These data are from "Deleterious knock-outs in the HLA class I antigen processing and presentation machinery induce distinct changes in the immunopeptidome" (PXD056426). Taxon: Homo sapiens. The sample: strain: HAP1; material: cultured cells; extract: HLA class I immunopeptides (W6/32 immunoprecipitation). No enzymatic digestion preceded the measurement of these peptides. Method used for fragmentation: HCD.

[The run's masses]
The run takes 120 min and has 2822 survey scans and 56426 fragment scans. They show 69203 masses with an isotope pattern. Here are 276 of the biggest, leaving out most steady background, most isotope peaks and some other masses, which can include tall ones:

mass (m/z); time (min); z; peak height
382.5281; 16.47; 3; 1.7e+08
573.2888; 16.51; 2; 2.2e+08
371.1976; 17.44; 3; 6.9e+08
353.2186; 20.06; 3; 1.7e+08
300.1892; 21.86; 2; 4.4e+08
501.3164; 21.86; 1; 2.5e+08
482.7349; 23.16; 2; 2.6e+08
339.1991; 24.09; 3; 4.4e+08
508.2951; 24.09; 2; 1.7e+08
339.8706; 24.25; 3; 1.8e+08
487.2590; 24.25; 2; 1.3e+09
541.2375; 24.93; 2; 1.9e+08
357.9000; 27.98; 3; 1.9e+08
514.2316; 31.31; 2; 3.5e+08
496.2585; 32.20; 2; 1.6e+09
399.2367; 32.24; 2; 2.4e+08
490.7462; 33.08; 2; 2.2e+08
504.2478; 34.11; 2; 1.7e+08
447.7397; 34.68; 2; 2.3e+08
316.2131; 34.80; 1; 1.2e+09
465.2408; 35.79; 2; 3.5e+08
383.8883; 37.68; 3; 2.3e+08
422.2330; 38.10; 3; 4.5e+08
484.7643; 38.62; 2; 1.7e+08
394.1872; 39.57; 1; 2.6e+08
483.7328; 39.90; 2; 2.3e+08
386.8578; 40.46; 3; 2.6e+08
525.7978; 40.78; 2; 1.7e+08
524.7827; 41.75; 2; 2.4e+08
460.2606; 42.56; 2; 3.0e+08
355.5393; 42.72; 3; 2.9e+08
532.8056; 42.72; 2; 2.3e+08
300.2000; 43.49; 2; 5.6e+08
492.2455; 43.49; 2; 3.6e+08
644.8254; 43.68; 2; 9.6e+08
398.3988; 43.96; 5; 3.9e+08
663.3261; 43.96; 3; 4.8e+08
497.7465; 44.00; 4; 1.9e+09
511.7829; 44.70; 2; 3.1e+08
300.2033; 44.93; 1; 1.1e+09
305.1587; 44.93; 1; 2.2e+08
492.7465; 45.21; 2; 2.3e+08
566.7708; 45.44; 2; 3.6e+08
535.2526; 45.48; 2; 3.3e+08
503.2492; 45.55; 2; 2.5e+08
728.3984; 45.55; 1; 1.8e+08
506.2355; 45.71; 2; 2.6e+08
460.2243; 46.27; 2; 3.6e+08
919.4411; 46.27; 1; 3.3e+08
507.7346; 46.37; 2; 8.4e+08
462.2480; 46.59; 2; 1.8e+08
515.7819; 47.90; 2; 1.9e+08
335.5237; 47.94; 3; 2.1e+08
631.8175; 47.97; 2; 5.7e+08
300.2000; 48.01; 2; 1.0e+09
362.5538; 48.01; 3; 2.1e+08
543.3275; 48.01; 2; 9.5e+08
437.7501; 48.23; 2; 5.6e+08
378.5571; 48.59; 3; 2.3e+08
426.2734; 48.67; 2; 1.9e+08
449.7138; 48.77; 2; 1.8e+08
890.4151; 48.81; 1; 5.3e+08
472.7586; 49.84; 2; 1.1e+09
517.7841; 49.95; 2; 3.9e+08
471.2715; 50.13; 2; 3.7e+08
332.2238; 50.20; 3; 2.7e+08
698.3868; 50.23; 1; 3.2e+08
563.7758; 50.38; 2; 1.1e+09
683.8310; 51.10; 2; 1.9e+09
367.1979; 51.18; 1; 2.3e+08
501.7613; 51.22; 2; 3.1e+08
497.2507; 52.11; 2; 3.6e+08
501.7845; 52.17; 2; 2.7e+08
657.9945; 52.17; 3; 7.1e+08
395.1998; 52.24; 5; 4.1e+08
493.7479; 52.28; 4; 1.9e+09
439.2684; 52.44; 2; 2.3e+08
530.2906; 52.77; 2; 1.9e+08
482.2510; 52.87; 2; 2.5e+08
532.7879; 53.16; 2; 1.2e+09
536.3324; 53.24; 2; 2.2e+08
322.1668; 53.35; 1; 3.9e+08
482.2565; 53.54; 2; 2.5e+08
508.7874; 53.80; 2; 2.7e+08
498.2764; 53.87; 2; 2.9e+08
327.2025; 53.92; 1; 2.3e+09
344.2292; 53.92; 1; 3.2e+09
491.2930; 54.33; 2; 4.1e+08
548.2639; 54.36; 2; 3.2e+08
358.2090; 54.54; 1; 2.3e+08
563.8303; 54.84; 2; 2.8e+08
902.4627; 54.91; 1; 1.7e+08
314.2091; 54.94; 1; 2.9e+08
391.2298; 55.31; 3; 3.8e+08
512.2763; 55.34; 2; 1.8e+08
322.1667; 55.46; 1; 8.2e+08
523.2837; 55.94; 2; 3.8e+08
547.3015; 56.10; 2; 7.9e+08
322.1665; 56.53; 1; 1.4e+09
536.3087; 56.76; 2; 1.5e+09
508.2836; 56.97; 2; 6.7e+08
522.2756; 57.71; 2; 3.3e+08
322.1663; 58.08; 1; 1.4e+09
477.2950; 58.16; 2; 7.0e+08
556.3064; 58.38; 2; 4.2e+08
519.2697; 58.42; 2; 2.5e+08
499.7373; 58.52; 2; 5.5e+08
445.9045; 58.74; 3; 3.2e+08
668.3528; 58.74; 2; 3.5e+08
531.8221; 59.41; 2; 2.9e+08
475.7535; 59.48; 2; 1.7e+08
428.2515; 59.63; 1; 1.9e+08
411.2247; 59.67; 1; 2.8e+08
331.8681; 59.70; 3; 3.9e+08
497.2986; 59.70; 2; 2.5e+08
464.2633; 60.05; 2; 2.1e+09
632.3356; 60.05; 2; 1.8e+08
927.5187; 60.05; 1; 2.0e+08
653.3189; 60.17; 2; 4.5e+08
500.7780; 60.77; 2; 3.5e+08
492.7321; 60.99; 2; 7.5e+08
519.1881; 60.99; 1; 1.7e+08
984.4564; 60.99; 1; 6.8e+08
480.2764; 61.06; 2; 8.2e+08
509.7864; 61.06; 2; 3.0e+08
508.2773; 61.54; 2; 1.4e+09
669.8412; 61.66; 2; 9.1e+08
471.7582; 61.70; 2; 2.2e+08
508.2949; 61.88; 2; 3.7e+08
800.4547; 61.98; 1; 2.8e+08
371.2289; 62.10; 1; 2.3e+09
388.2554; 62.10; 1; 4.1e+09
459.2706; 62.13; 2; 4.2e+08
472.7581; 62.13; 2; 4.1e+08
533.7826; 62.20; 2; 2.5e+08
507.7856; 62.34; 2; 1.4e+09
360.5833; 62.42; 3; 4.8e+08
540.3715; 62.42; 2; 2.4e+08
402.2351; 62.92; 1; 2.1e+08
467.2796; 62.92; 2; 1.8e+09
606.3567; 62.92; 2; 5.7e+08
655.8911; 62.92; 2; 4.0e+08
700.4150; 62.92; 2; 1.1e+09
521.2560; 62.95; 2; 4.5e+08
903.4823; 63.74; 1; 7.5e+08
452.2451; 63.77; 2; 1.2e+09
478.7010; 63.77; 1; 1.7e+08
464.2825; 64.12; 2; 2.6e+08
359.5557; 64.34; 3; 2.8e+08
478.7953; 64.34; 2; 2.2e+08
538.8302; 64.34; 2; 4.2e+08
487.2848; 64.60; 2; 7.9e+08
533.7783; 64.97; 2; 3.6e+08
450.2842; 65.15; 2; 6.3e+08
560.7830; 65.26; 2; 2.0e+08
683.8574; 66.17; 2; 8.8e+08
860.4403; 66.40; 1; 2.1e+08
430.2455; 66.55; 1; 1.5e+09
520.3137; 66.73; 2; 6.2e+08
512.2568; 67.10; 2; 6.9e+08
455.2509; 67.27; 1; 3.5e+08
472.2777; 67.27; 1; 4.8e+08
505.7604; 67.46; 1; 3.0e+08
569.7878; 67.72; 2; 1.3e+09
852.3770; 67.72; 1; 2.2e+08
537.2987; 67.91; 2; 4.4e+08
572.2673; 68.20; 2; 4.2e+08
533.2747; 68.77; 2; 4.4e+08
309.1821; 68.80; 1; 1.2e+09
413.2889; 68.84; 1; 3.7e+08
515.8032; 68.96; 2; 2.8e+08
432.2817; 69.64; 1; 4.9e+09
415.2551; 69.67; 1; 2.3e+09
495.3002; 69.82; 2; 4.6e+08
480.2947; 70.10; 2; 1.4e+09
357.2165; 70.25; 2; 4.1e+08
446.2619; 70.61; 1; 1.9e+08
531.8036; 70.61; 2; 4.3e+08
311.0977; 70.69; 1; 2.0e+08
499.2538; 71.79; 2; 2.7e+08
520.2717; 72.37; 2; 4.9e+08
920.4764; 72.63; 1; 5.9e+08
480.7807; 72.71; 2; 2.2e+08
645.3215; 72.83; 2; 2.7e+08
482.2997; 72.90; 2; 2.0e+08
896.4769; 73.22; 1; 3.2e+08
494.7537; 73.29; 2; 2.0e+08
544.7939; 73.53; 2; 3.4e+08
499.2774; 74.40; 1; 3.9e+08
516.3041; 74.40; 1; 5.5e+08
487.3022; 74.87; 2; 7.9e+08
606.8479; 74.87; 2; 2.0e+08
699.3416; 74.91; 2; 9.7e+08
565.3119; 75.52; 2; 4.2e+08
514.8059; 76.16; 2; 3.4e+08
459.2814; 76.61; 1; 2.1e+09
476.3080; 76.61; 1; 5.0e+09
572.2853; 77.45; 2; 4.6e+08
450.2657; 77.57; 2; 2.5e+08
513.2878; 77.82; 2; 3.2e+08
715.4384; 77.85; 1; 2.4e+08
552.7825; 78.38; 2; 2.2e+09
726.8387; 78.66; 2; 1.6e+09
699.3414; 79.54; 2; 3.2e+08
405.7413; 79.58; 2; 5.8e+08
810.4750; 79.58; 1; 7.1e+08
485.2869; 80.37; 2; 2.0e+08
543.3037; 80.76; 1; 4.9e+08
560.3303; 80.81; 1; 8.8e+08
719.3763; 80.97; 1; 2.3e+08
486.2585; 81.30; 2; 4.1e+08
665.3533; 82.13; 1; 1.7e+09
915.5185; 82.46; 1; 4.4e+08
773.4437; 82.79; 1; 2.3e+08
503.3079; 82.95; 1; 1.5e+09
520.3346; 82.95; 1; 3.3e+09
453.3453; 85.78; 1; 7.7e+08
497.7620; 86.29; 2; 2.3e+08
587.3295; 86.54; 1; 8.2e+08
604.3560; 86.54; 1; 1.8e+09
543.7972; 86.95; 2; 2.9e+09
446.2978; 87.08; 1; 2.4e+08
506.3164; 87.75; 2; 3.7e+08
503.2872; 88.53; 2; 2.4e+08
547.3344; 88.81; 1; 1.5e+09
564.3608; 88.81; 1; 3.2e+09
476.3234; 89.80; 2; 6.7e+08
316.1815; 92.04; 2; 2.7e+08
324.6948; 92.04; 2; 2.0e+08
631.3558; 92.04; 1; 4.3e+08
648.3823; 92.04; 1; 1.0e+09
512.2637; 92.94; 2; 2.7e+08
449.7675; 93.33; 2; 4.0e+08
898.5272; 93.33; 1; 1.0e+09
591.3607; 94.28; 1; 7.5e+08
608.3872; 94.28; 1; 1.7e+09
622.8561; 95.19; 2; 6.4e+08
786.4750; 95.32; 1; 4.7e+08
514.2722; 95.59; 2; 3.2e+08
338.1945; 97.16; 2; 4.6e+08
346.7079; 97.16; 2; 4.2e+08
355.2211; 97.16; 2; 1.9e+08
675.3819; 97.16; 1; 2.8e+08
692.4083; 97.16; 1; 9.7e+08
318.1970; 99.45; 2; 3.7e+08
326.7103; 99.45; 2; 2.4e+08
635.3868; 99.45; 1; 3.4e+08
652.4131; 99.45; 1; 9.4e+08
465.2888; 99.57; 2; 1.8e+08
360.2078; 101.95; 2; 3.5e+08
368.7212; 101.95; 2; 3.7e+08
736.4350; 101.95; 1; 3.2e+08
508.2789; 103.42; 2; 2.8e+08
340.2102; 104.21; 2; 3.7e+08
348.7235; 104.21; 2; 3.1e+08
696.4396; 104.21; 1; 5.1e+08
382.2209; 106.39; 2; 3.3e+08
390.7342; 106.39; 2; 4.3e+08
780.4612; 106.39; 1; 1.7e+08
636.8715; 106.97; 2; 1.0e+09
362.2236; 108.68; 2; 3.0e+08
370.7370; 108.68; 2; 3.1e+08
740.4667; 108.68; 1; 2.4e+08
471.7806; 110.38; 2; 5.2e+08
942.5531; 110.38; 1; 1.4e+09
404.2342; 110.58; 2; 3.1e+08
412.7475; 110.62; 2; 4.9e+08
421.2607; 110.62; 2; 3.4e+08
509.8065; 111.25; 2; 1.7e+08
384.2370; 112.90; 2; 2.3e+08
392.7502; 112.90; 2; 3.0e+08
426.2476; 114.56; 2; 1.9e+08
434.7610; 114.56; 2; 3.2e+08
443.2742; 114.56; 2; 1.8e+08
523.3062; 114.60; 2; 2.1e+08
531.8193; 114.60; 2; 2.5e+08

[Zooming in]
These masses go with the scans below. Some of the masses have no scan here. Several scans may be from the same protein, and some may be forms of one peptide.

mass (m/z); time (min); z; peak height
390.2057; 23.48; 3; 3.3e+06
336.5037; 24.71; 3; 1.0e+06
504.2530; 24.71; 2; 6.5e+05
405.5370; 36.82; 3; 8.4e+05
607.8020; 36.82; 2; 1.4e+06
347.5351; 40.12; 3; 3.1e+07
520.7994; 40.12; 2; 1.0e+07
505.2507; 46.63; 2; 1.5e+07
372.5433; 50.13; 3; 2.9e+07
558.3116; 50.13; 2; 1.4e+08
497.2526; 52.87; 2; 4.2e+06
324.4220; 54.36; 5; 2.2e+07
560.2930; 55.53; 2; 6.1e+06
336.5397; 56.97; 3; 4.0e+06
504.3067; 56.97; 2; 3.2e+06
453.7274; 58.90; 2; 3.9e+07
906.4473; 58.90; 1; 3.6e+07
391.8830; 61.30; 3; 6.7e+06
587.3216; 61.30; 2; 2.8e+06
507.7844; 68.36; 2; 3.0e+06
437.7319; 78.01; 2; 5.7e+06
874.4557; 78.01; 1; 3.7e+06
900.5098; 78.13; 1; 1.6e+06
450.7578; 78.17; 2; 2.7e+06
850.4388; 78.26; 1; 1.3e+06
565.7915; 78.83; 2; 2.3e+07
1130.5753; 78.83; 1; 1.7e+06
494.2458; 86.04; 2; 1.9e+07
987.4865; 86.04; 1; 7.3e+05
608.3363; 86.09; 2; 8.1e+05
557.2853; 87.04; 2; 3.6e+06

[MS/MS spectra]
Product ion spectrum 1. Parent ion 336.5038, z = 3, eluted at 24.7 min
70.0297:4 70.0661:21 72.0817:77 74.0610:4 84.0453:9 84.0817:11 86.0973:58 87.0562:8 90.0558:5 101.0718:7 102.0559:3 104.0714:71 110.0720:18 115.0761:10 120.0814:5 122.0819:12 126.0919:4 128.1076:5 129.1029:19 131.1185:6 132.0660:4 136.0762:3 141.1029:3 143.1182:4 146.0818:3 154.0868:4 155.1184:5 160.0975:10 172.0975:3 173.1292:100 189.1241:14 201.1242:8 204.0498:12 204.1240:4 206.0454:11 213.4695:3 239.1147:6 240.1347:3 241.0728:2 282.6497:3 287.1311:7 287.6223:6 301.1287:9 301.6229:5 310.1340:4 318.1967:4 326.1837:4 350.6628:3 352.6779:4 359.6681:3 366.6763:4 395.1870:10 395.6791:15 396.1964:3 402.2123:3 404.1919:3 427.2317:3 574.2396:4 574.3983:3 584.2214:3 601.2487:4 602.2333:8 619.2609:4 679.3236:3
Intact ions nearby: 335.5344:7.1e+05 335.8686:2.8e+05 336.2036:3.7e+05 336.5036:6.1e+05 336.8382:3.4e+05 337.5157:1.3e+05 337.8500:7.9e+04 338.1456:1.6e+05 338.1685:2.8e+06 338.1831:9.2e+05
Top candidate: SLQDHTHVA
P(correct): 99%
Explained peaks:
y1: 90.0558
y2: 189.1241
y3: 326.1837
y4: 427.2317
y5^2: 282.6497
y6: 679.3236
y7^2: 404.1919
b2: 201.1242
y7-18^2: 395.1870
y7-17^2: 395.6791
a2: 173.1292
internal HT: 239.1147
immonium V: 72.0817
immonium T: 74.0610
immonium Q-17: 84.0453
immonium L/I: 86.0973
immonium Q: 101.0718
immonium H: 110.0720

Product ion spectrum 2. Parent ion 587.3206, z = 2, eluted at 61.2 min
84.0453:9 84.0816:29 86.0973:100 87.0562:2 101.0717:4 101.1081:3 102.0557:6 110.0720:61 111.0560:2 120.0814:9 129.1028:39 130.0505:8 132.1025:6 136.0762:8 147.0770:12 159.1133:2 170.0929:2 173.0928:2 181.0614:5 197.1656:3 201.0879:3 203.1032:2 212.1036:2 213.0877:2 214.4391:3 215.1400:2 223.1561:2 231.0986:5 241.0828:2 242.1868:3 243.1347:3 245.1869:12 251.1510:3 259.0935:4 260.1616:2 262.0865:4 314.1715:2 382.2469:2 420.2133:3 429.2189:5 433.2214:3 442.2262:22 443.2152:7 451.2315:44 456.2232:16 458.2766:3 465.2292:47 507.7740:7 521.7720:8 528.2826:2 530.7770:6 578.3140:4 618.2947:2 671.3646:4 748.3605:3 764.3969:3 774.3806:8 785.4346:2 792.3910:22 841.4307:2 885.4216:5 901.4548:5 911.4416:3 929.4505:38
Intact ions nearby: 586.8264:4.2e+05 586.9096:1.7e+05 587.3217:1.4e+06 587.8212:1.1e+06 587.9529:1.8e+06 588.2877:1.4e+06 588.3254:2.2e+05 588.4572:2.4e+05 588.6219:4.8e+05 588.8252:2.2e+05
Top candidate: EEIRYTHIL
P(correct): 99%
Explained peaks:
y1: 132.1025
y2: 245.1869
y3: 382.2469
y7^2: 458.2766
b2: 259.0935
b4: 528.2826
b6: 792.3910
b7: 929.4505
b7^2: 465.2292
b8^2: 521.7720
y6-17: 785.4346
b2-18: 241.0828
b6-18: 774.3806
b7-18: 911.4416
b7-18^2: 456.2232
a1: 102.0557
a2: 231.0986
a6: 764.3969
a7: 901.4548
prec-18^2: 578.3140
internal EI-28: 215.1400
internal HI-28: 223.1561
internal EI: 243.1347
internal HI: 251.1510
immonium E-18: 84.0453
immonium L/I: 86.0973
immonium H: 110.0720
immonium Y: 136.0762

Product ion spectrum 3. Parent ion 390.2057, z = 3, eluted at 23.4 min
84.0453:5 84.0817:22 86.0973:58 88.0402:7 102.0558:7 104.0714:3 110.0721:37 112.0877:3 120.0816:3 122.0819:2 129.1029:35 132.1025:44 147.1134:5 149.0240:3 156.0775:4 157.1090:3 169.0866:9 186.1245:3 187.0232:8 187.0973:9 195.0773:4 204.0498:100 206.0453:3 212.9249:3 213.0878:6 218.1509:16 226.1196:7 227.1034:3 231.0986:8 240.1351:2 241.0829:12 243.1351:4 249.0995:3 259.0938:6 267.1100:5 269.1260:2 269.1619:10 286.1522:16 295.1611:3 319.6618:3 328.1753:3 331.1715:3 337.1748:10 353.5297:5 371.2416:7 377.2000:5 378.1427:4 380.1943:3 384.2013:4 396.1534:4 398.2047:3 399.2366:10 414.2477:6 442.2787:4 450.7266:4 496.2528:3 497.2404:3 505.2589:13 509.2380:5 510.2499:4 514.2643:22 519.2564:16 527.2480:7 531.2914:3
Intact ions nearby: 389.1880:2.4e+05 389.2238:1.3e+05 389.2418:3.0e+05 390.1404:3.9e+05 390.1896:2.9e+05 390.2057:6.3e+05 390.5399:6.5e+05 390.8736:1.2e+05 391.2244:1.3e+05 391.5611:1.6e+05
Top candidate: EEVRKEHEI
P(correct): 99%
Explained peaks:
y1: 132.1025
y3: 398.2047
y4: 527.2480
y5^2: 328.1753
b2: 259.0938
b4: 514.2643
b8^2: 519.2564
y2-18: 243.1351
y3-18: 380.1943
y4-18: 509.2380
y5-17^2: 319.6618
b2-18: 241.0829
b4-18: 496.2528
b4-17: 497.2404
b6-18^2: 377.2000
b8-18^2: 510.2499
a1: 102.0558
a2: 231.0986
prec-18^3: 384.2013
internal EH-18: 249.0995
internal EH: 267.1100
internal EHE-18: 378.1427
internal EHE: 396.1534
internal RKE: 414.2477
immonium E-18: 84.0453
immonium K-17: 84.0817
immonium L/I: 86.0973
immonium H: 110.0721
immonium R-17: 112.0877

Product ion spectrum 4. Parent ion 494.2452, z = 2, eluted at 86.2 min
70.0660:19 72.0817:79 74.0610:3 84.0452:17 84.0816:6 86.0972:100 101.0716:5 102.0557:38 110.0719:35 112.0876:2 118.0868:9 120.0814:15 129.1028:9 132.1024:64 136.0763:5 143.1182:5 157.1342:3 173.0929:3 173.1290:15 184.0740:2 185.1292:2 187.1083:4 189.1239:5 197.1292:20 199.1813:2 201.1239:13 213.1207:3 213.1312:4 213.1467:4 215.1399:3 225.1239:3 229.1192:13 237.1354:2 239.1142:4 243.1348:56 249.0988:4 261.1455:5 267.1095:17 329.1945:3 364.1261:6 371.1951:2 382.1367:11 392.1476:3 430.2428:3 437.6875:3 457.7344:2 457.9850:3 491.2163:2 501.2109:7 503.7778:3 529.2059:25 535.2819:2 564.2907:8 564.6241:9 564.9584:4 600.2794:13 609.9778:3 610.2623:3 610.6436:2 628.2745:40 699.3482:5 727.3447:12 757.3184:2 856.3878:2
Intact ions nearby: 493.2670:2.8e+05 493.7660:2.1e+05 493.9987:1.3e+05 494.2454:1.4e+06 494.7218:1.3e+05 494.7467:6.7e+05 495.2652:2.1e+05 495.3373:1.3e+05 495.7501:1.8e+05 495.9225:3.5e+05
Top candidate: HEDFVVEL
P(correct): 99%
Explained peaks:
y1: 132.1024
y2: 261.1455
b2: 267.1095
b3: 382.1367
b4: 529.2059
b5: 628.2745
b6: 727.3447
b7: 856.3878
y2-18: 243.1348
b2-18: 249.0988
b3-18: 364.1261
b5-18: 610.2623
a2: 239.1142
a4: 501.2109
a5: 600.2794
a6: 699.3482
internal VE-28: 201.1239
internal VE: 229.1192
internal EDF: 392.1476
internal EDFV: 491.2163
immonium V: 72.0817
immonium E-18: 84.0452
immonium L/I: 86.0972
immonium E: 102.0557
immonium H: 110.0719
immonium F: 120.0814

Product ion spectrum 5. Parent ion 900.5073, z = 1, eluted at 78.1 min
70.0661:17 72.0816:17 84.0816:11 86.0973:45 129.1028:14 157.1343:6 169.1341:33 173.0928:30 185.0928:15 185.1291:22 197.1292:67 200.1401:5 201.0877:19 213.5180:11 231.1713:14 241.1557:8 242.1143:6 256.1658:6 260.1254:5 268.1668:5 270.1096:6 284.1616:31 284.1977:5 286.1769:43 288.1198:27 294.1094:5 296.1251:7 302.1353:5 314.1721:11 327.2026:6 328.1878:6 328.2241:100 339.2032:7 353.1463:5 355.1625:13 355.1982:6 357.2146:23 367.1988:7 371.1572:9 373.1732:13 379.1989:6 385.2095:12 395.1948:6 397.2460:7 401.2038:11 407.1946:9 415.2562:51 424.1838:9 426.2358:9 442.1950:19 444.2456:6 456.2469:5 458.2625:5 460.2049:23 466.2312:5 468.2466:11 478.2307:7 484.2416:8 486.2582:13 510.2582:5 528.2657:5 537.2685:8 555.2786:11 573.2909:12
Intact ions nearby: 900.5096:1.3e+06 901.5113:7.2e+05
Top candidate: TAIAESPVI
P(correct): 99%
Explained peaks:
y2: 231.1713
y3: 328.2241
y4: 415.2562
b2: 173.0928
b3: 286.1769
b4: 357.2146
b5: 486.2582
b6: 573.2909
y4-18: 397.2460
b4-18: 339.2032
b5-18: 468.2466
b6-18: 555.2786
a5: 458.2625
internal AI-28: 157.1343
internal PV-28: 169.1341
internal SP: 185.0928
internal AI: 185.1291
internal PV: 197.1292
internal AE: 201.0877
internal AIA: 256.1658
internal AES-18: 270.1096
internal SPV: 284.1616
internal AES: 288.1198
internal IAE: 314.1721
internal AIAE: 385.2095
internal IAES: 401.2038
immonium P: 70.0661
immonium V: 72.0816
immonium L/I: 86.0973

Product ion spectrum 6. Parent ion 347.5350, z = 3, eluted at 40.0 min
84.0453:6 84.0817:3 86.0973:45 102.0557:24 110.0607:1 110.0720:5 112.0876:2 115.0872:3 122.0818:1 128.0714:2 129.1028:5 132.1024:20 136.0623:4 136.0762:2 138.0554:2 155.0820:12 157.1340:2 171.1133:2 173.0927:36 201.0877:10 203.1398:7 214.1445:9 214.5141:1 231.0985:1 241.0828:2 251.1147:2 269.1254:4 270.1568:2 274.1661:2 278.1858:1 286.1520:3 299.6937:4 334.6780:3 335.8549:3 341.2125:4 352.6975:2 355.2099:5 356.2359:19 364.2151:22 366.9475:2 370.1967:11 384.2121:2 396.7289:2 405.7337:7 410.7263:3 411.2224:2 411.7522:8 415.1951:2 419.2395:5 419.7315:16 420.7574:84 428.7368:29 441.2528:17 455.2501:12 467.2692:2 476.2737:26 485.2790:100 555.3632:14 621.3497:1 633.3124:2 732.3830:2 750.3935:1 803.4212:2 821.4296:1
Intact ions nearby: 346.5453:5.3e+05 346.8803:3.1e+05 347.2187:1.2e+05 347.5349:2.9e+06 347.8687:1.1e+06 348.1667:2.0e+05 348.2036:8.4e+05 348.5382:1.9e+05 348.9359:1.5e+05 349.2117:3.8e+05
Top candidate: AEERPRVAL
P(correct): 99%
Explained peaks:
y1: 132.1024
y2: 203.1398
y5: 555.3632
y5^2: 278.1858
y6^2: 356.2359
y7^2: 420.7574
y8^2: 485.2790
b2: 201.0877
b6^2: 370.1967
b7^2: 419.7315
b8^2: 455.2501
y7-18^2: 411.7522
y8-18^2: 476.2737
b7-17: 821.4296
b7-18^2: 410.7263
b7-17^2: 411.2224
a2: 173.0927
internal VA: 171.1133
internal ER: 286.1520
internal EER: 415.1951
immonium E-18: 84.0453
immonium L/I: 86.0973
immonium E: 102.0557
immonium R-17: 112.0876

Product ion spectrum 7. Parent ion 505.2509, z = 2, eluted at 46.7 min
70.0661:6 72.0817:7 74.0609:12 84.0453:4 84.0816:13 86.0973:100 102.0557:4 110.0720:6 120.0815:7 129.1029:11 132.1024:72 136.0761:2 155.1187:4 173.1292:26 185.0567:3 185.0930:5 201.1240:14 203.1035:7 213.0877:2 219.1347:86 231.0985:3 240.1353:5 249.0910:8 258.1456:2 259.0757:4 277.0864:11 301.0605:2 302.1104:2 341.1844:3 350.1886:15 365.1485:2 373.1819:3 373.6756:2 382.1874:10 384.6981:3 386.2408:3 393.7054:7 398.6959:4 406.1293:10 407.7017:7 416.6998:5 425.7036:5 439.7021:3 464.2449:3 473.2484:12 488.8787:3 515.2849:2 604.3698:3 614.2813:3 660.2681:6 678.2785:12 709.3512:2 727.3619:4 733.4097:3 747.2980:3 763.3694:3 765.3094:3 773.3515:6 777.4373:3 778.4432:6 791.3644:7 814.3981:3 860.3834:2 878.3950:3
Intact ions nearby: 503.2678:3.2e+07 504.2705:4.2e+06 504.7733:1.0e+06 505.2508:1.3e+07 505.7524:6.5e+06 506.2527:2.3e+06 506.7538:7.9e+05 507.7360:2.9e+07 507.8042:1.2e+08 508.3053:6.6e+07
Top candidate: M[Oxidation]EEKGSISL
P(correct): 99%
Explained peaks:
y1: 132.1024
y2: 219.1347
y6: 604.3698
y7: 733.4097
b2: 277.0864
b3: 406.1293
b6: 678.2785
b7: 791.3644
b8: 878.3950
b8^2: 439.7021
y2-18: 201.1240
b2-64: 213.0877
b2-18: 259.0757
b6-64: 614.2813
b6-18: 660.2681
b7-64: 727.3619
b7-18: 773.3515
b8-64: 814.3981
b8-18: 860.3834
a2: 249.0910
a7: 763.3694
prec-64^2: 473.2484
internal EK-18: 240.1353
internal EK: 258.1456
internal KGSI: 386.2408
immonium E-18: 84.0453
immonium K-17: 84.0816
immonium L/I: 86.0973
immonium E: 102.0557

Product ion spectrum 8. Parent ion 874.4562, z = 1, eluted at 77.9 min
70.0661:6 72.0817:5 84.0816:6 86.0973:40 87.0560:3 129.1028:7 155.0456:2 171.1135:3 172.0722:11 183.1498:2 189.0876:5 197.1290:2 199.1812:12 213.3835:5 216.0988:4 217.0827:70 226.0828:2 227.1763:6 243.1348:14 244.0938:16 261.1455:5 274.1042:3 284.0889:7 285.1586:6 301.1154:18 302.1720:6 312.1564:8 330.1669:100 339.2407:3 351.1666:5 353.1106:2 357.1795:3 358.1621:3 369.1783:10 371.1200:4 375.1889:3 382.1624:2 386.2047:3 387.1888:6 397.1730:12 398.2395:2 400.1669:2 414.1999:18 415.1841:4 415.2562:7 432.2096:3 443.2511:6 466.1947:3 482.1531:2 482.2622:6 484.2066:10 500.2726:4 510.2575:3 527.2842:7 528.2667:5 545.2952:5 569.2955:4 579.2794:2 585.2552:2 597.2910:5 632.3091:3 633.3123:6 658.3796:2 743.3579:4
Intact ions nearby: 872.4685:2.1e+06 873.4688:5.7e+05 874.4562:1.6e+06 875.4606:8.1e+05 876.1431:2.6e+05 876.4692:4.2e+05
Top candidate: SELIGNEL
P(correct): 98%
Explained peaks:
y2: 261.1455
y3: 375.1889
y4: 432.2096
y5: 545.2952
y6: 658.3796
b2: 217.0827
b3: 330.1669
b4: 443.2511
b5: 500.2726
b7: 743.3579
y2-18: 243.1348
y3-18: 357.1795
y4-18: 414.1999
y4-17: 415.1841
y5-18: 527.2842
y5-17: 528.2667
b5-18: 482.2622
b6-17: 597.2910
a2: 189.0876
a3: 302.1720
a4: 415.2562
internal IG: 171.1135
internal GN: 172.0722
internal LI-28: 199.1812
internal NE-28: 216.0988
internal NE-18: 226.0828
internal LI: 227.1763
internal NE: 244.0938
internal IGN: 285.1586
internal GNE: 301.1154
internal LIGN: 398.2395
immonium L/I: 86.0973
immonium N: 87.0560

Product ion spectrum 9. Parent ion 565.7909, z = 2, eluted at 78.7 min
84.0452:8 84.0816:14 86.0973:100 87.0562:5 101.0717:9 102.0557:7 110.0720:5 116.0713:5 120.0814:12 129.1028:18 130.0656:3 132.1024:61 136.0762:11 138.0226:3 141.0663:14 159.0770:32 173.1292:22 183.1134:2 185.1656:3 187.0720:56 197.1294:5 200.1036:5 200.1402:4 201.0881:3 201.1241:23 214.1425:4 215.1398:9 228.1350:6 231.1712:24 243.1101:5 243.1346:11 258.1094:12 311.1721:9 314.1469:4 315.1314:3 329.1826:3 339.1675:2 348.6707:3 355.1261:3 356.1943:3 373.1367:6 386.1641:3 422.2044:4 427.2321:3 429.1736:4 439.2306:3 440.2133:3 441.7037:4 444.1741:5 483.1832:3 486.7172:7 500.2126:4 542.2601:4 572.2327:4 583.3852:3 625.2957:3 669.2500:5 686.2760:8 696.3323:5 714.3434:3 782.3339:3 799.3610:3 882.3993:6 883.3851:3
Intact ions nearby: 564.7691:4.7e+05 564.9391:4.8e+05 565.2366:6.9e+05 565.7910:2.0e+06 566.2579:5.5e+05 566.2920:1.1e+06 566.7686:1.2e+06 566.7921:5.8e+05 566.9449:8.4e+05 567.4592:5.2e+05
Top candidate: GEADAQNITVL
P(correct): 99%
Explained peaks:
y1: 132.1024
y2: 231.1712
b2: 187.0720
b3: 258.1094
b4: 373.1367
b5: 444.1741
b6: 572.2327
b7: 686.2760
b8: 799.3610
b4-18: 355.1261
b7-17: 669.2500
b8-17: 782.3339
b9-18: 882.3993
b9-17: 883.3851
a2: 159.0770
internal TV-28: 173.1292
internal TV-18: 183.1134
internal IT-18: 197.1294
internal AQ: 200.1036
internal NI-28: 200.1402
internal EA: 201.0881
internal TV: 201.1241
internal IT: 215.1398
internal NI: 228.1350
internal QN: 243.1101
internal NIT-18: 311.1721
internal AQN: 314.1469
internal DAQ: 315.1314
internal NIT: 329.1826
internal QNI: 356.1943
internal AQNI: 427.2321
internal DAQN: 429.1736
immonium E-18: 84.0452
immonium L/I: 86.0973
immonium N: 87.0562
immonium Q: 101.0717
immonium E: 102.0557

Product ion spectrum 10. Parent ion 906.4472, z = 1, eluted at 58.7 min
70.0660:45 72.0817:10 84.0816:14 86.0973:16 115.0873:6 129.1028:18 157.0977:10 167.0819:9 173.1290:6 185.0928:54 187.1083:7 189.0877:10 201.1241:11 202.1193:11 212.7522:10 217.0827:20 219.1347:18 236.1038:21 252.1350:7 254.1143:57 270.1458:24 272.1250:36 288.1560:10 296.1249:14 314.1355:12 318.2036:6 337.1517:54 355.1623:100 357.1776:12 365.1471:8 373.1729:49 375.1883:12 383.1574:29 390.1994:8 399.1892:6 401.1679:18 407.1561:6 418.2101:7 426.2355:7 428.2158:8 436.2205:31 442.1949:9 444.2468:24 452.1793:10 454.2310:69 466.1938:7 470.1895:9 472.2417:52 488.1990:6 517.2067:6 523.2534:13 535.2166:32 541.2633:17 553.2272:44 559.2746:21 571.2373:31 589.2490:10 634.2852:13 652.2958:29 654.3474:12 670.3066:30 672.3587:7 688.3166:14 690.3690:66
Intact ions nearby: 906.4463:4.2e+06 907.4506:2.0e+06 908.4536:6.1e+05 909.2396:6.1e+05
Top candidate: SEPSSTVSL
P(correct): 99%
Explained peaks:
y2: 219.1347
y3: 318.2036
y7: 690.3690
b2: 217.0827
b3: 314.1355
b4: 401.1679
b5: 488.1990
b6: 589.2490
b7: 688.3166
y2-18: 201.1241
y7-18: 672.3587
b4-18: 383.1574
b5-18: 470.1895
b6-18: 571.2373
b7-18: 670.3066
a2: 189.0877
a4: 373.1729
internal PSS-18: 254.1143
internal STV-18: 270.1458
internal PSS: 272.1250
internal STV: 288.1560
internal SSTV: 375.1883
internal PSSTV: 472.2417
internal PSSTVS: 559.2746
immonium P: 70.0660
immonium V: 72.0817
immonium L/I: 86.0973

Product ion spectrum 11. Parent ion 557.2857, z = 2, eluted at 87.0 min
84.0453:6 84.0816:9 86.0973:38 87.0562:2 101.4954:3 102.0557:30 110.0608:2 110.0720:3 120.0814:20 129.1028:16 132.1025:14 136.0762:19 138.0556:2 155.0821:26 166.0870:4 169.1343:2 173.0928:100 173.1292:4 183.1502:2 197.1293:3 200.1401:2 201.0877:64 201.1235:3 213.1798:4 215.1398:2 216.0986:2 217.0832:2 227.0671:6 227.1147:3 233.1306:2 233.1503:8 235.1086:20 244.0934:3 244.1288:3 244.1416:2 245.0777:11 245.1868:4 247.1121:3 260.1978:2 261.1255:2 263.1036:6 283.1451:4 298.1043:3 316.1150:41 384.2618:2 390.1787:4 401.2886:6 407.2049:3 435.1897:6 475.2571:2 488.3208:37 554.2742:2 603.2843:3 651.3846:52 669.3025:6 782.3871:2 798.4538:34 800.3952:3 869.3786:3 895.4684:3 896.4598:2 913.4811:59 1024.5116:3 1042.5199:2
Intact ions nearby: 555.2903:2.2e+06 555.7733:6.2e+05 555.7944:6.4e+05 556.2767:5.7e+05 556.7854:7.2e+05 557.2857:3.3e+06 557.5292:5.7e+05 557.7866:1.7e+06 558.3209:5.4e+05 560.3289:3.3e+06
Top candidate: AEDFYSRLL
P(correct): 99%
Explained peaks:
y1: 132.1025
y2: 245.1868
y3: 401.2886
y4: 488.3208
y5: 651.3846
y6: 798.4538
y7: 913.4811
y8: 1042.5199
b2: 201.0877
b3: 316.1150
b7: 869.3786
b7^2: 435.1897
y3-17: 384.2618
y7-18: 895.4684
y7-17: 896.4598
y8-18: 1024.5116
b3-18: 298.1043
a2: 173.0928
internal ED-28: 217.0832
internal ED-18: 227.0671
internal DF-28: 235.1086
internal SR: 244.1416
internal ED: 245.0777
internal DF: 263.1036
internal YSR: 407.2049
internal FYSR: 554.2742
immonium E-18: 84.0453
immonium L/I: 86.0973
immonium E: 102.0557
immonium F: 120.0814
immonium Y: 136.0762

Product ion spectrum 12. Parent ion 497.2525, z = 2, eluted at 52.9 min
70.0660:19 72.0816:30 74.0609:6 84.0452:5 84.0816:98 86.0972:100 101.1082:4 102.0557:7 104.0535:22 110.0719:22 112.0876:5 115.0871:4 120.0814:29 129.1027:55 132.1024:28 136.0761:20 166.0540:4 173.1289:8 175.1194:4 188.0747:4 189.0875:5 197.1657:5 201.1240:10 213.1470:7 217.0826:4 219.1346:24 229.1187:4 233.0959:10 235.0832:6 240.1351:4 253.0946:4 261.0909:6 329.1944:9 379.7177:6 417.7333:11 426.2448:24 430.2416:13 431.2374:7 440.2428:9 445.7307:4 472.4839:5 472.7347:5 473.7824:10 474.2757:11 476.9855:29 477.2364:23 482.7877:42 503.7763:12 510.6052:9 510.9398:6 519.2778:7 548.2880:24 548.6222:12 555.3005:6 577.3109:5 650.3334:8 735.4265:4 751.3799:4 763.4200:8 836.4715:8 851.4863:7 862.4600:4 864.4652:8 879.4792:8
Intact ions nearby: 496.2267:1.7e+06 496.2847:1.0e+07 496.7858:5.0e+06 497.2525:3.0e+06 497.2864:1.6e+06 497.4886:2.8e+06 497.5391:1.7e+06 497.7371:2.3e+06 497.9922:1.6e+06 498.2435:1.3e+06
Compared with scan 7, the neutral mass is about 16.00 Da lighter. Shared peaks include that scan's y1 and y2. Shifted by that mass: scan 7's b2 to 261.0909.
Top candidate: MEEKGSISL
P(correct): 90%
Explained peaks:
y1: 132.1024
y2: 219.1346
y8: 862.4600
b2: 261.0909
y2-18: 201.1240
a2: 233.0959
immonium E-18: 84.0452
immonium K-17: 84.0816
immonium L/I: 86.0972
immonium K: 101.1082
immonium E: 102.0557
immonium M: 104.0535

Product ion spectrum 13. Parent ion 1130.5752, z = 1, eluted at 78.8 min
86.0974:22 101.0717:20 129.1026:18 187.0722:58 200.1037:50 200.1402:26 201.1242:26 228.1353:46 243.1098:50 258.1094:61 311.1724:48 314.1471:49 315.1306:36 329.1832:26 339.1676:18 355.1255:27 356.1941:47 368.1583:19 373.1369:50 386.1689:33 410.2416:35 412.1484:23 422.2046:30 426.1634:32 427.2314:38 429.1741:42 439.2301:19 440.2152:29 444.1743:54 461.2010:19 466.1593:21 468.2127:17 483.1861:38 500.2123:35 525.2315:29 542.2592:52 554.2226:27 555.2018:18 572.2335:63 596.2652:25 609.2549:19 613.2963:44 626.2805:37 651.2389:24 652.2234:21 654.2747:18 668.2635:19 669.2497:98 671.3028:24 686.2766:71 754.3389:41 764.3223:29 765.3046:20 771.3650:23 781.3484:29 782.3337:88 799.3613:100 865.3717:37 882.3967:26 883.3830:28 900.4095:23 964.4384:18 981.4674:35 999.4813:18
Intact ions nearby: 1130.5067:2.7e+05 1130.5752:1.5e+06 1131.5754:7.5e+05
The same neutral mass as scan 9, at another charge and at about the same time. The peaks in common include scan 9's b2, b3, b4, b5, b6, b7 and b8.
Top candidate: GEADAQNITVL
P(correct): 99%
Explained peaks:
b2: 187.0722
b3: 258.1094
b4: 373.1369
b5: 444.1743
b6: 572.2335
b7: 686.2766
b8: 799.3613
b9: 900.4095
b10: 999.4813
b5-18: 426.1634
b6-18: 554.2226
b6-17: 555.2018
b7-18: 668.2635
b7-17: 669.2497
b8-18: 781.3484
b8-17: 782.3337
b9-18: 882.3967
b9-17: 883.3830
b10-18: 981.4674
a8: 771.3650
internal AQ: 200.1037
internal NI-28: 200.1402
internal TV: 201.1242
internal NI: 228.1353
internal QN: 243.1098
internal NIT-18: 311.1724
internal AQN: 314.1471
internal DAQ: 315.1306
internal NIT: 329.1832
internal QNI: 356.1941
internal ADAQ: 386.1689
internal AQNI: 427.2314
internal DAQN: 429.1741
immonium L/I: 86.0974
immonium Q: 101.0717

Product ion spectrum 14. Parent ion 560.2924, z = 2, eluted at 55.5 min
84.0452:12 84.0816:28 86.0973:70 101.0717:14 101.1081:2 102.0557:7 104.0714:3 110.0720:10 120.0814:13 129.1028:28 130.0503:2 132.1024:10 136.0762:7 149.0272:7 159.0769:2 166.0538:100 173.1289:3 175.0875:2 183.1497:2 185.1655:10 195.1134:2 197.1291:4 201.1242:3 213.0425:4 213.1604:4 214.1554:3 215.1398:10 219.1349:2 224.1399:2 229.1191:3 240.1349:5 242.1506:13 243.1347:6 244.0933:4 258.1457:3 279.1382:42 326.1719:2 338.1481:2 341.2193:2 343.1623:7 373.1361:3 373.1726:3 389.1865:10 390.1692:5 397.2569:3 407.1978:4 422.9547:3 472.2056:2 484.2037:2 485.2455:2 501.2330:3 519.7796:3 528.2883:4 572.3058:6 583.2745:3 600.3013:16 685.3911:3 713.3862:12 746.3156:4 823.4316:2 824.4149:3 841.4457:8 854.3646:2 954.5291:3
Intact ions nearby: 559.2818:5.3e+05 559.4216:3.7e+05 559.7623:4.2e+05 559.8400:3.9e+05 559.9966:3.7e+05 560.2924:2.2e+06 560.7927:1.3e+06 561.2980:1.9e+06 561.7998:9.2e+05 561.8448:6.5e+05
Top candidate: KEDQVIQLM[Oxidation]
P(correct): 99%
Explained peaks:
y1: 166.0538
y2: 279.1382
y3: 407.1978
b2: 258.1457
b3: 373.1726
b4: 501.2330
b5: 600.3013
b6: 713.3862
b7: 841.4457
b8: 954.5291
y2-64: 215.1398
y3-18: 389.1865
y3-17: 390.1692
b2-18: 240.1349
b4-17: 484.2037
b5-17: 583.2745
b7-18: 823.4316
b7-17: 824.4149
a1: 101.1081
a5: 572.3058
a6: 685.3911
prec-64^2: 528.2883
internal VI-28: 185.1655
internal VI: 213.1604
internal IQ-28: 214.1554
internal IQ: 242.1506
internal DQ: 244.0933
internal QVI: 341.2193
internal DQV: 343.1623
internal EDQ: 373.1361
internal EDQV: 472.2056
immonium E-18: 84.0452
immonium K-17: 84.0816
immonium L/I: 86.0973
immonium Q: 101.0717
immonium E: 102.0557

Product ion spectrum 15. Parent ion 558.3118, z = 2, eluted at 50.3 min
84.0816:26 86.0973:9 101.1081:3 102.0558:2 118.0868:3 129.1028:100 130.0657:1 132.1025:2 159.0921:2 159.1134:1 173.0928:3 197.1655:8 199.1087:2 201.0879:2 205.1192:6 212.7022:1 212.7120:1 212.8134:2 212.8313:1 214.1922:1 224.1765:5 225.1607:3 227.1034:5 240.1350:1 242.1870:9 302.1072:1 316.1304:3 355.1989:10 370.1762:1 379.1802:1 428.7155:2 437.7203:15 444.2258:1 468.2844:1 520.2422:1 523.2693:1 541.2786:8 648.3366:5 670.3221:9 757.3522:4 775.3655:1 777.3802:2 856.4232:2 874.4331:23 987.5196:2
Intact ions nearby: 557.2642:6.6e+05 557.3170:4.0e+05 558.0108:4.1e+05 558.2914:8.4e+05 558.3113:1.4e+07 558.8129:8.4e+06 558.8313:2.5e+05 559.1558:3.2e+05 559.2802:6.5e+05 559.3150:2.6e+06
Top candidate: KLPEKWESV
P(correct): 99%
Explained peaks:
y1: 118.0868
y2: 205.1192
y4: 520.2422
y5: 648.3366
y6: 777.3802
y7: 874.4331
y7^2: 437.7203
y8: 987.5196
b2: 242.1870
b4: 468.2844
y7-18: 856.4232
y7-18^2: 428.7155
b2-18: 224.1765
b2-17: 225.1607
a1: 101.1081
a2: 214.1922
internal PEK: 355.1989
internal EKW: 444.2258
internal PEKW: 541.2786
internal PEKWE: 670.3221
internal PEKWES: 757.3522
immonium K-17: 84.0816
immonium L/I: 86.0973
immonium E: 102.0558
immonium W: 159.0921

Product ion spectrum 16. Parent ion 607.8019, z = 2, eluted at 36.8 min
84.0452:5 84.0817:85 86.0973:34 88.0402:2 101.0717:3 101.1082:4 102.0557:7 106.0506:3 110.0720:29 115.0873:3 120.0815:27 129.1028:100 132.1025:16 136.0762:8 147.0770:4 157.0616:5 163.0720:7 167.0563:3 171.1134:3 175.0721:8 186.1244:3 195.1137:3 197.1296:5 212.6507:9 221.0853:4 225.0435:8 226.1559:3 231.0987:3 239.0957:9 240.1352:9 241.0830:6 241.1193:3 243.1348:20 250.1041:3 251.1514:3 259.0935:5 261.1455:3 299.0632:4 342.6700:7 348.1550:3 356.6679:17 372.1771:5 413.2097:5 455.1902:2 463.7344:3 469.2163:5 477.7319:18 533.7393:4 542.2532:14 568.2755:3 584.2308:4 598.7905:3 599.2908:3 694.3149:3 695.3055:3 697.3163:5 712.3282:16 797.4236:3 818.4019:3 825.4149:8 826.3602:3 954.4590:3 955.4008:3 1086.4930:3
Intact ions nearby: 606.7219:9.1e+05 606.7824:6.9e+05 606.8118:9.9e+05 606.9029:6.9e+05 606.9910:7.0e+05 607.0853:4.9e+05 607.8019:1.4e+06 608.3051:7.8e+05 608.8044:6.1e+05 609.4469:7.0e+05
Top candidate: KEETSHIEEL
P(correct): 99%
Explained peaks:
y1: 132.1025
y2: 261.1455
y9: 1086.4930
b6: 712.3282
b6^2: 356.6679
b7: 825.4149
b7^2: 413.2097
b8: 954.4590
b8^2: 477.7319
b9^2: 542.2532
y2-18: 243.1348
y3-18: 372.1771
b2-18: 240.1352
b2-17: 241.1193
b6-18: 694.3149
b6-17: 695.3055
b6-17^2: 348.1550
b8-17^2: 469.2163
b9-17^2: 533.7393
a1: 101.1082
a7: 797.4236
prec-18^2: 598.7905
prec-17^2: 599.2908
internal ETSH: 455.1902
immonium E-18: 84.0452
immonium K-17: 84.0817
immonium L/I: 86.0973
immonium E: 102.0557
immonium H: 110.0720

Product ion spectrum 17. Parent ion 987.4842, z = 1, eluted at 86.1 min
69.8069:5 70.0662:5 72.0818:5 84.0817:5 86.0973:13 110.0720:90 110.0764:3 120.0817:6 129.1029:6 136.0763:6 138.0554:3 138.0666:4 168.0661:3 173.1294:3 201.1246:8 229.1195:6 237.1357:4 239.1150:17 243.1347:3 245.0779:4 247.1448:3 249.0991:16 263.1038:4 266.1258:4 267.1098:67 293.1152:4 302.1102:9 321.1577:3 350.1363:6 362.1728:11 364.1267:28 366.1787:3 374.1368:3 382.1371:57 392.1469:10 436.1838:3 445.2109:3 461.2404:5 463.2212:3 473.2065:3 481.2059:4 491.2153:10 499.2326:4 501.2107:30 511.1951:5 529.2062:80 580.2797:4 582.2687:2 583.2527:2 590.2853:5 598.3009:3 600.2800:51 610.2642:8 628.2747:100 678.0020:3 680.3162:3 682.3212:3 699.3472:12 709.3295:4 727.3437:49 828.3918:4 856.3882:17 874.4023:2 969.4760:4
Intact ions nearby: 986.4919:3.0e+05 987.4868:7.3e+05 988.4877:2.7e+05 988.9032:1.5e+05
The same neutral mass as scan 4, at another charge and at about the same time. The peaks in common include scan 4's b2, b3, b4, b5, b6 and b7.
Top candidate: HEDFVVEL
P(correct): 99%
Explained peaks:
b2: 267.1098
b3: 382.1371
b4: 529.2062
b5: 628.2747
b6: 727.3437
b7: 856.3882
y2-18: 243.1347
b4-18: 511.1951
b5-18: 610.2642
b6-18: 709.3295
a2: 239.1150
a4: 501.2107
a5: 600.2800
a6: 699.3472
a7: 828.3918
prec-18: 969.4760
internal VE-28: 201.1246
internal VE: 229.1195
internal ED: 245.0779
internal FV: 247.1448
internal DF: 263.1038
internal DFV: 362.1728
internal EDF-18: 374.1368
internal EDF: 392.1469
internal DFVV: 461.2404
internal EDFV: 491.2153
immonium V: 72.0818
immonium L/I: 86.0973
immonium H: 110.0720
immonium F: 120.0817

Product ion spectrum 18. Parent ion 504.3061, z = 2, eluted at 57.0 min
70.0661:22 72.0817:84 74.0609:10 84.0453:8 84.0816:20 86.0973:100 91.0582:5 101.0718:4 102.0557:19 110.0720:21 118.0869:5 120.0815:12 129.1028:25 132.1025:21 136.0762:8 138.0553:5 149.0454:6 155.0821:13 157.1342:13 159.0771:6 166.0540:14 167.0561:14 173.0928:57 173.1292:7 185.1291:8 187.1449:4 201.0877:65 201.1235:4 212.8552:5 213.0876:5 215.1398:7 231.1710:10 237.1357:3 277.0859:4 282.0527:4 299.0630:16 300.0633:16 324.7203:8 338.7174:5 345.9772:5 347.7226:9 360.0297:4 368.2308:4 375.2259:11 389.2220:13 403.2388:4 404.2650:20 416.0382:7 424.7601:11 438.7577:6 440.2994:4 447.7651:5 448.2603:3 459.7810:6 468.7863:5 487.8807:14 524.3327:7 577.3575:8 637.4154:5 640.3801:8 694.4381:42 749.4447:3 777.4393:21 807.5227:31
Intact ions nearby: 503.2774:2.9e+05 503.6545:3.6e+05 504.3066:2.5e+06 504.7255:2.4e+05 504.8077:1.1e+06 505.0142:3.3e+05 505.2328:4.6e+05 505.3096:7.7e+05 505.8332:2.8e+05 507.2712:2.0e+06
Top candidate: AELGIRHVL
P(correct): 99%
Explained peaks:
y1: 132.1025
y2: 231.1710
y3: 368.2308
y4: 524.3327
y5: 637.4154
y6: 694.4381
y6^2: 347.7226
y7: 807.5227
y7^2: 404.2650
y8^2: 468.7863
b2: 201.0877
b6: 640.3801
b7: 777.4393
b7^2: 389.2220
b8^2: 438.7577
y8-18^2: 459.7810
a2: 173.0928
a7: 749.4447
internal HV: 237.1357
internal LGIR: 440.2994
immonium V: 72.0817
immonium E-18: 84.0453
immonium L/I: 86.0973
immonium E: 102.0557
immonium H: 110.0720

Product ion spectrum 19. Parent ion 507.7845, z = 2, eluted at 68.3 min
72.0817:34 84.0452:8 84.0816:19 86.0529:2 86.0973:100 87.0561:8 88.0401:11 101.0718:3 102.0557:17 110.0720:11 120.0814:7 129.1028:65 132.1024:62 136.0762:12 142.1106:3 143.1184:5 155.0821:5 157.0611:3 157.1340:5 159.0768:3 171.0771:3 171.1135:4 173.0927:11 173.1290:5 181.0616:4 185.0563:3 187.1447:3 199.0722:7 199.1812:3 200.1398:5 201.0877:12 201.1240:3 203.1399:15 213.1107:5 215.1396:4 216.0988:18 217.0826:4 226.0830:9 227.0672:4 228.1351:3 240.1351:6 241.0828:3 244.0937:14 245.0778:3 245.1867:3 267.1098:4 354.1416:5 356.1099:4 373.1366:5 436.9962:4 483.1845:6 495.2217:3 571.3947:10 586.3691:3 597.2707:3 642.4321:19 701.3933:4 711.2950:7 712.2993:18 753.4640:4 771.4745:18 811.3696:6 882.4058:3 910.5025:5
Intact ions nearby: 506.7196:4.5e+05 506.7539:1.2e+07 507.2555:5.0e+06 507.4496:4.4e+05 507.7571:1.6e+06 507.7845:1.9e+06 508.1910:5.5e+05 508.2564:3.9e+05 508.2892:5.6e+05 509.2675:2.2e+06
Top candidate: NEEAGRLLL
P(correct): 99%
Explained peaks:
y1: 132.1024
y2: 245.1867
y5: 571.3947
y6: 642.4321
y7: 771.4745
b2: 244.0937
b3: 373.1366
y7-18: 753.4640
b2-18: 226.0830
b2-17: 227.0672
b3-17: 356.1099
b5-18: 483.1845
a1: 87.0561
a2: 216.0988
internal EA-28: 173.0927
internal EA: 201.0877
immonium E-18: 84.0452
immonium L/I: 86.0973
immonium E: 102.0557

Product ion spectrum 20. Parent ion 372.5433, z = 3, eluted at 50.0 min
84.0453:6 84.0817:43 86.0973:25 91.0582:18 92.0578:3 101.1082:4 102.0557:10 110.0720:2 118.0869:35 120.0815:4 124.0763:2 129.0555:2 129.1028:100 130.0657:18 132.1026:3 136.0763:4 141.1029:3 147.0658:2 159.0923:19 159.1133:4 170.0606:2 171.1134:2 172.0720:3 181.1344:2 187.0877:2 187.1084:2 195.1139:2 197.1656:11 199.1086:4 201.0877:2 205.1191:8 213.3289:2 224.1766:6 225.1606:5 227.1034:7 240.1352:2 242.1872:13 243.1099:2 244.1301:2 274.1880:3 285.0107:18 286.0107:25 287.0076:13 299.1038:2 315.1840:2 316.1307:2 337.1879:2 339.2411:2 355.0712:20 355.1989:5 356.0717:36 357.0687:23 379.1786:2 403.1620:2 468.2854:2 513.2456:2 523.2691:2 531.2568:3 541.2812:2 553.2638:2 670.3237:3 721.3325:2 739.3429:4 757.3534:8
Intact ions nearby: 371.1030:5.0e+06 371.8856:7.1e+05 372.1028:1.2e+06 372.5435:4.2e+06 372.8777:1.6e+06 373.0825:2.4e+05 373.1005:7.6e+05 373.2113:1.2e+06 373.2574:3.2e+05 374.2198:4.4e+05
Same neutral mass as scan 15, in a different charge state and at about the same time. The peaks in common include scan 15's b2, b4, y1 and y2.
Top candidate: KLPEKWESV
P(correct): 99%
Explained peaks:
y1: 118.0869
y2: 205.1191
b2: 242.1872
b3: 339.2411
b4: 468.2854
y2-18: 187.1084
b2-18: 224.1766
b2-17: 225.1606
a1: 101.1082
internal PEK-18: 337.1879
internal PEK: 355.1989
internal WES: 403.1620
internal KWES: 531.2568
internal PEKW: 541.2812
internal PEKWE: 670.3237
internal PEKWES: 757.3534
immonium E-18: 84.0453
immonium K-17: 84.0817
immonium L/I: 86.0973
immonium E: 102.0557
immonium W: 159.0923

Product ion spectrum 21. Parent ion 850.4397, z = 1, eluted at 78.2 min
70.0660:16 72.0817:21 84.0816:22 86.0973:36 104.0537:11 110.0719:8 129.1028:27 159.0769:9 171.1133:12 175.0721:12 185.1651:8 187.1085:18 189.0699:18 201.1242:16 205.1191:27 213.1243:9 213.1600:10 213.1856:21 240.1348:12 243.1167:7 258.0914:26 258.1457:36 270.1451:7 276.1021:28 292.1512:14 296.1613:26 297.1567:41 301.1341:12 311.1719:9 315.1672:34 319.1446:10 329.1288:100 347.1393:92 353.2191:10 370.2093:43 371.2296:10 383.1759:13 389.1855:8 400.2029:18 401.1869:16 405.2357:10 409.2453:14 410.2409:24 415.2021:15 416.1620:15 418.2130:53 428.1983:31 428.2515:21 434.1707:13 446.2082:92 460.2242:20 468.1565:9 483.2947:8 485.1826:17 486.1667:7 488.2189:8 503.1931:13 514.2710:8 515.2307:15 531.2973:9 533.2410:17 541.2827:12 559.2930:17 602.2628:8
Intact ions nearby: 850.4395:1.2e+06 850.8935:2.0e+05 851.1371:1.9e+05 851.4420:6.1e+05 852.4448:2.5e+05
Top candidate: GMSAVISSV
P(correct): 99%
Explained peaks:
y2: 205.1191
y3: 292.1512
y4: 405.2357
b2: 189.0699
b3: 276.1021
b4: 347.1393
b5: 446.2082
b6: 559.2930
y2-18: 187.1085
b4-18: 329.1288
b5-18: 428.1983
b6-18: 541.2827
a4: 319.1446
a5: 418.2130
a6: 531.2973
internal SAV-18: 240.1348
internal SAV: 258.1457
internal SAVI: 371.2296
internal MSAV: 389.1855
immonium V: 72.0817
immonium L/I: 86.0973
immonium M: 104.0537

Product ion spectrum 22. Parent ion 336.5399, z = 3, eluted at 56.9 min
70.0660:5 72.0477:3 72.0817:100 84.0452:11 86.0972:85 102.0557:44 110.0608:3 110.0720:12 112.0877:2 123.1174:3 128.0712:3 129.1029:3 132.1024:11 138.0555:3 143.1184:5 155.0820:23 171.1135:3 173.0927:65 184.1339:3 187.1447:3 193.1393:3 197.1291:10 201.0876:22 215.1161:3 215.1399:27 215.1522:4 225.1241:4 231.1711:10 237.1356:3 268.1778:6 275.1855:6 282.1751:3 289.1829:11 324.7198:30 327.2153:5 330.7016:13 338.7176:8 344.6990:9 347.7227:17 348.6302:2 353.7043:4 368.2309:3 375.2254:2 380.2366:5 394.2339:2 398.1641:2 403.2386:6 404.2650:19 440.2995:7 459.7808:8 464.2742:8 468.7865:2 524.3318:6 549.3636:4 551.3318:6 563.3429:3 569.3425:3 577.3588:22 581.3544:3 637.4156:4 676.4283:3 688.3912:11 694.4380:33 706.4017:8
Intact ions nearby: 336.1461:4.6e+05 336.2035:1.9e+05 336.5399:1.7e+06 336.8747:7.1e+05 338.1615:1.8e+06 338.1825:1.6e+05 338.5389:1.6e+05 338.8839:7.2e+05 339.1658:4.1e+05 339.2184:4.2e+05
The same neutral mass as scan 18, at another charge and at about the same time. Shared peaks include scan 18's y2, y3, y4, y5, y6, y6^2, y7^2 and y8^2.
Top candidate: AELGIRHVL
P(correct): 99%
Explained peaks:
y1: 132.1024
y2: 231.1711
y3: 368.2309
y4: 524.3318
y5: 637.4156
y6: 694.4380
y6^2: 347.7227
y7^2: 404.2650
y8^2: 468.7865
b2: 201.0876
y8-18^2: 459.7808
a2: 173.0927
internal LG-28: 143.1184
internal LG: 171.1135
internal HV: 237.1356
internal GIR: 327.2153
internal LGIR: 440.2995
internal GIRH: 464.2742
immonium V: 72.0817
immonium E-18: 84.0452
immonium L/I: 86.0972
immonium E: 102.0557
immonium H: 110.0720
immonium R-17: 112.0877

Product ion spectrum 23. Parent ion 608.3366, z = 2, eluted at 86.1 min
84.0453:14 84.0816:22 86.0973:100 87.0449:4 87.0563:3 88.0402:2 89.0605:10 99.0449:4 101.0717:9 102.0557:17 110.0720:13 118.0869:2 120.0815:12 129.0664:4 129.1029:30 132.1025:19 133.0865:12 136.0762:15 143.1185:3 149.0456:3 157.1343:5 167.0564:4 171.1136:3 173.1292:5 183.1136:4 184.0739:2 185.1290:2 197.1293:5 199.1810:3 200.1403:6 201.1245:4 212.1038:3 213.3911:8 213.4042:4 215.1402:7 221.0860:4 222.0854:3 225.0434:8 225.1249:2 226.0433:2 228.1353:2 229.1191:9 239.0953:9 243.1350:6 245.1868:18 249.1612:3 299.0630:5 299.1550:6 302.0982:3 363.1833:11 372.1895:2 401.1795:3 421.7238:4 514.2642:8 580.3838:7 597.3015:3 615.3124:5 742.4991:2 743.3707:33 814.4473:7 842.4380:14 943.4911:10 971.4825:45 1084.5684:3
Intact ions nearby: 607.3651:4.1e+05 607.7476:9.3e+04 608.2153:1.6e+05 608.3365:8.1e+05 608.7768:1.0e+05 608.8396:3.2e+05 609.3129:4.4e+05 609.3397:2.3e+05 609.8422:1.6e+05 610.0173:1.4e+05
Top candidate: REDLTQVELL
P(correct): 98%
Explained peaks:
y1: 132.1025
y2: 245.1868
b3: 401.1795
b4: 514.2642
b5: 615.3124
b6: 743.3707
b6^2: 372.1895
b7: 842.4380
b7^2: 421.7238
b8: 971.4825
b9: 1084.5684
b5-18: 597.3015
b5-18^2: 299.1550
b6-18^2: 363.1833
a7: 814.4473
a8: 943.4911
internal LT-18: 197.1293
internal QV-28: 200.1403
internal DL-28: 201.1245
internal LT: 215.1402
internal EL-18: 225.1249
internal QV: 228.1353
internal DL: 229.1191
internal EL: 243.1350
immonium E-18: 84.0453
immonium L/I: 86.0973
immonium D: 88.0402
immonium Q: 101.0717
immonium E: 102.0557

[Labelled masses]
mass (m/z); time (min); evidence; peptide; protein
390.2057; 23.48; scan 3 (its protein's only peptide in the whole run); EEVRKEHEI; TSNAXIP1 (rests on one peptide)
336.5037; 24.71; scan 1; SLQDHTHVA; HERC1
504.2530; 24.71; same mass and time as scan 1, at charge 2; SLQDHTHVA; HERC1
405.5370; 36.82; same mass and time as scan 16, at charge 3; KEETSHIEEL; ZWILCH
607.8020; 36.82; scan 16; KEETSHIEEL; ZWILCH
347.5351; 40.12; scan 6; AEERPRVAL; DIP2B
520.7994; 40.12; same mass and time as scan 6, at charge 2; AEERPRVAL; DIP2B
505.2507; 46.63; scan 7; M[Oxidation]EEKGSISL; HERC1
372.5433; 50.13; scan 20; KLPEKWESV; RSL1D1
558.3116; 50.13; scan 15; KLPEKWESV; RSL1D1
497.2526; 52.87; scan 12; MEEKGSISL; HERC1
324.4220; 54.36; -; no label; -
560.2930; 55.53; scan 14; KEDQVIQLM[Oxidation]; RPN2
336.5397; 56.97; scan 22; AELGIRHVL; UBE2S
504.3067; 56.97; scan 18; AELGIRHVL; UBE2S
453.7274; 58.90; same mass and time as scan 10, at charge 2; SEPSSTVSL; TTF2
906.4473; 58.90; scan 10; SEPSSTVSL; TTF2
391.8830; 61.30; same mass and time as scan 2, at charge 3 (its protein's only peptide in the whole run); EEIRYTHIL; PUS3 (rests on one peptide)
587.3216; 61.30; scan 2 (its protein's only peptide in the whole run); EEIRYTHIL; PUS3 (rests on one peptide)
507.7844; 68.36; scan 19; NEEAGRLLL; UBE2S
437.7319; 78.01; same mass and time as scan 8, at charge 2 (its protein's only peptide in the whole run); SELIGNEL; ATAD5 (rests on one peptide)
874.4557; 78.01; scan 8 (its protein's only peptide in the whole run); SELIGNEL; ATAD5 (rests on one peptide)
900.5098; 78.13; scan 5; TAIAESPVI; CEP192
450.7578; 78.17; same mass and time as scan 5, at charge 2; TAIAESPVI; CEP192
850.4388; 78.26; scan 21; GMSAVISSV; RNF139
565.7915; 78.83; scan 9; GEADAQNITVL; HERC1
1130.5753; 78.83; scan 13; GEADAQNITVL; HERC1
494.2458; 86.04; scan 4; HEDFVVEL; TTF2
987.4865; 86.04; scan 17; HEDFVVEL; TTF2
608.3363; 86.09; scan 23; REDLTQVELL; CEP192
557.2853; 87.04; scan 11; AEDFYSRLL; ZWILCH

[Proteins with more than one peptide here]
- Scans 1, 7, 9, 12 and 13: 3 peptides of Probable E3 ubiquitin-protein ligase HERC1 (HERC1, Q15751). These scans cover residues 892-900, 1651-1659 and 2778-2788 of its 4861 residues.
- Scans 4, 10 and 17: 2 peptides of Transcription termination factor 2 (TTF2, Q9UNY4). These scans cover residues 53-60 and 966-974 of its 1162 residues.
- Scans 5 and 23: 2 peptides of Centrosomal protein of 192 kDa (CEP192, Q8TEP8). These scans cover residues 1487-1495 and 2229-2238 of its 2537 residues.
- Scans 11 and 16: 2 peptides of Protein zwilch homolog (ZWILCH, Q9H900). These scans cover residues 9-17 and 71-80 of its 591 residues.
- Scans 18, 19 and 22: 2 peptides of Ubiquitin-conjugating enzyme E2 S (UBE2S, Q16763). These scans cover residues 105-113 and 130-138 of its 222 residues.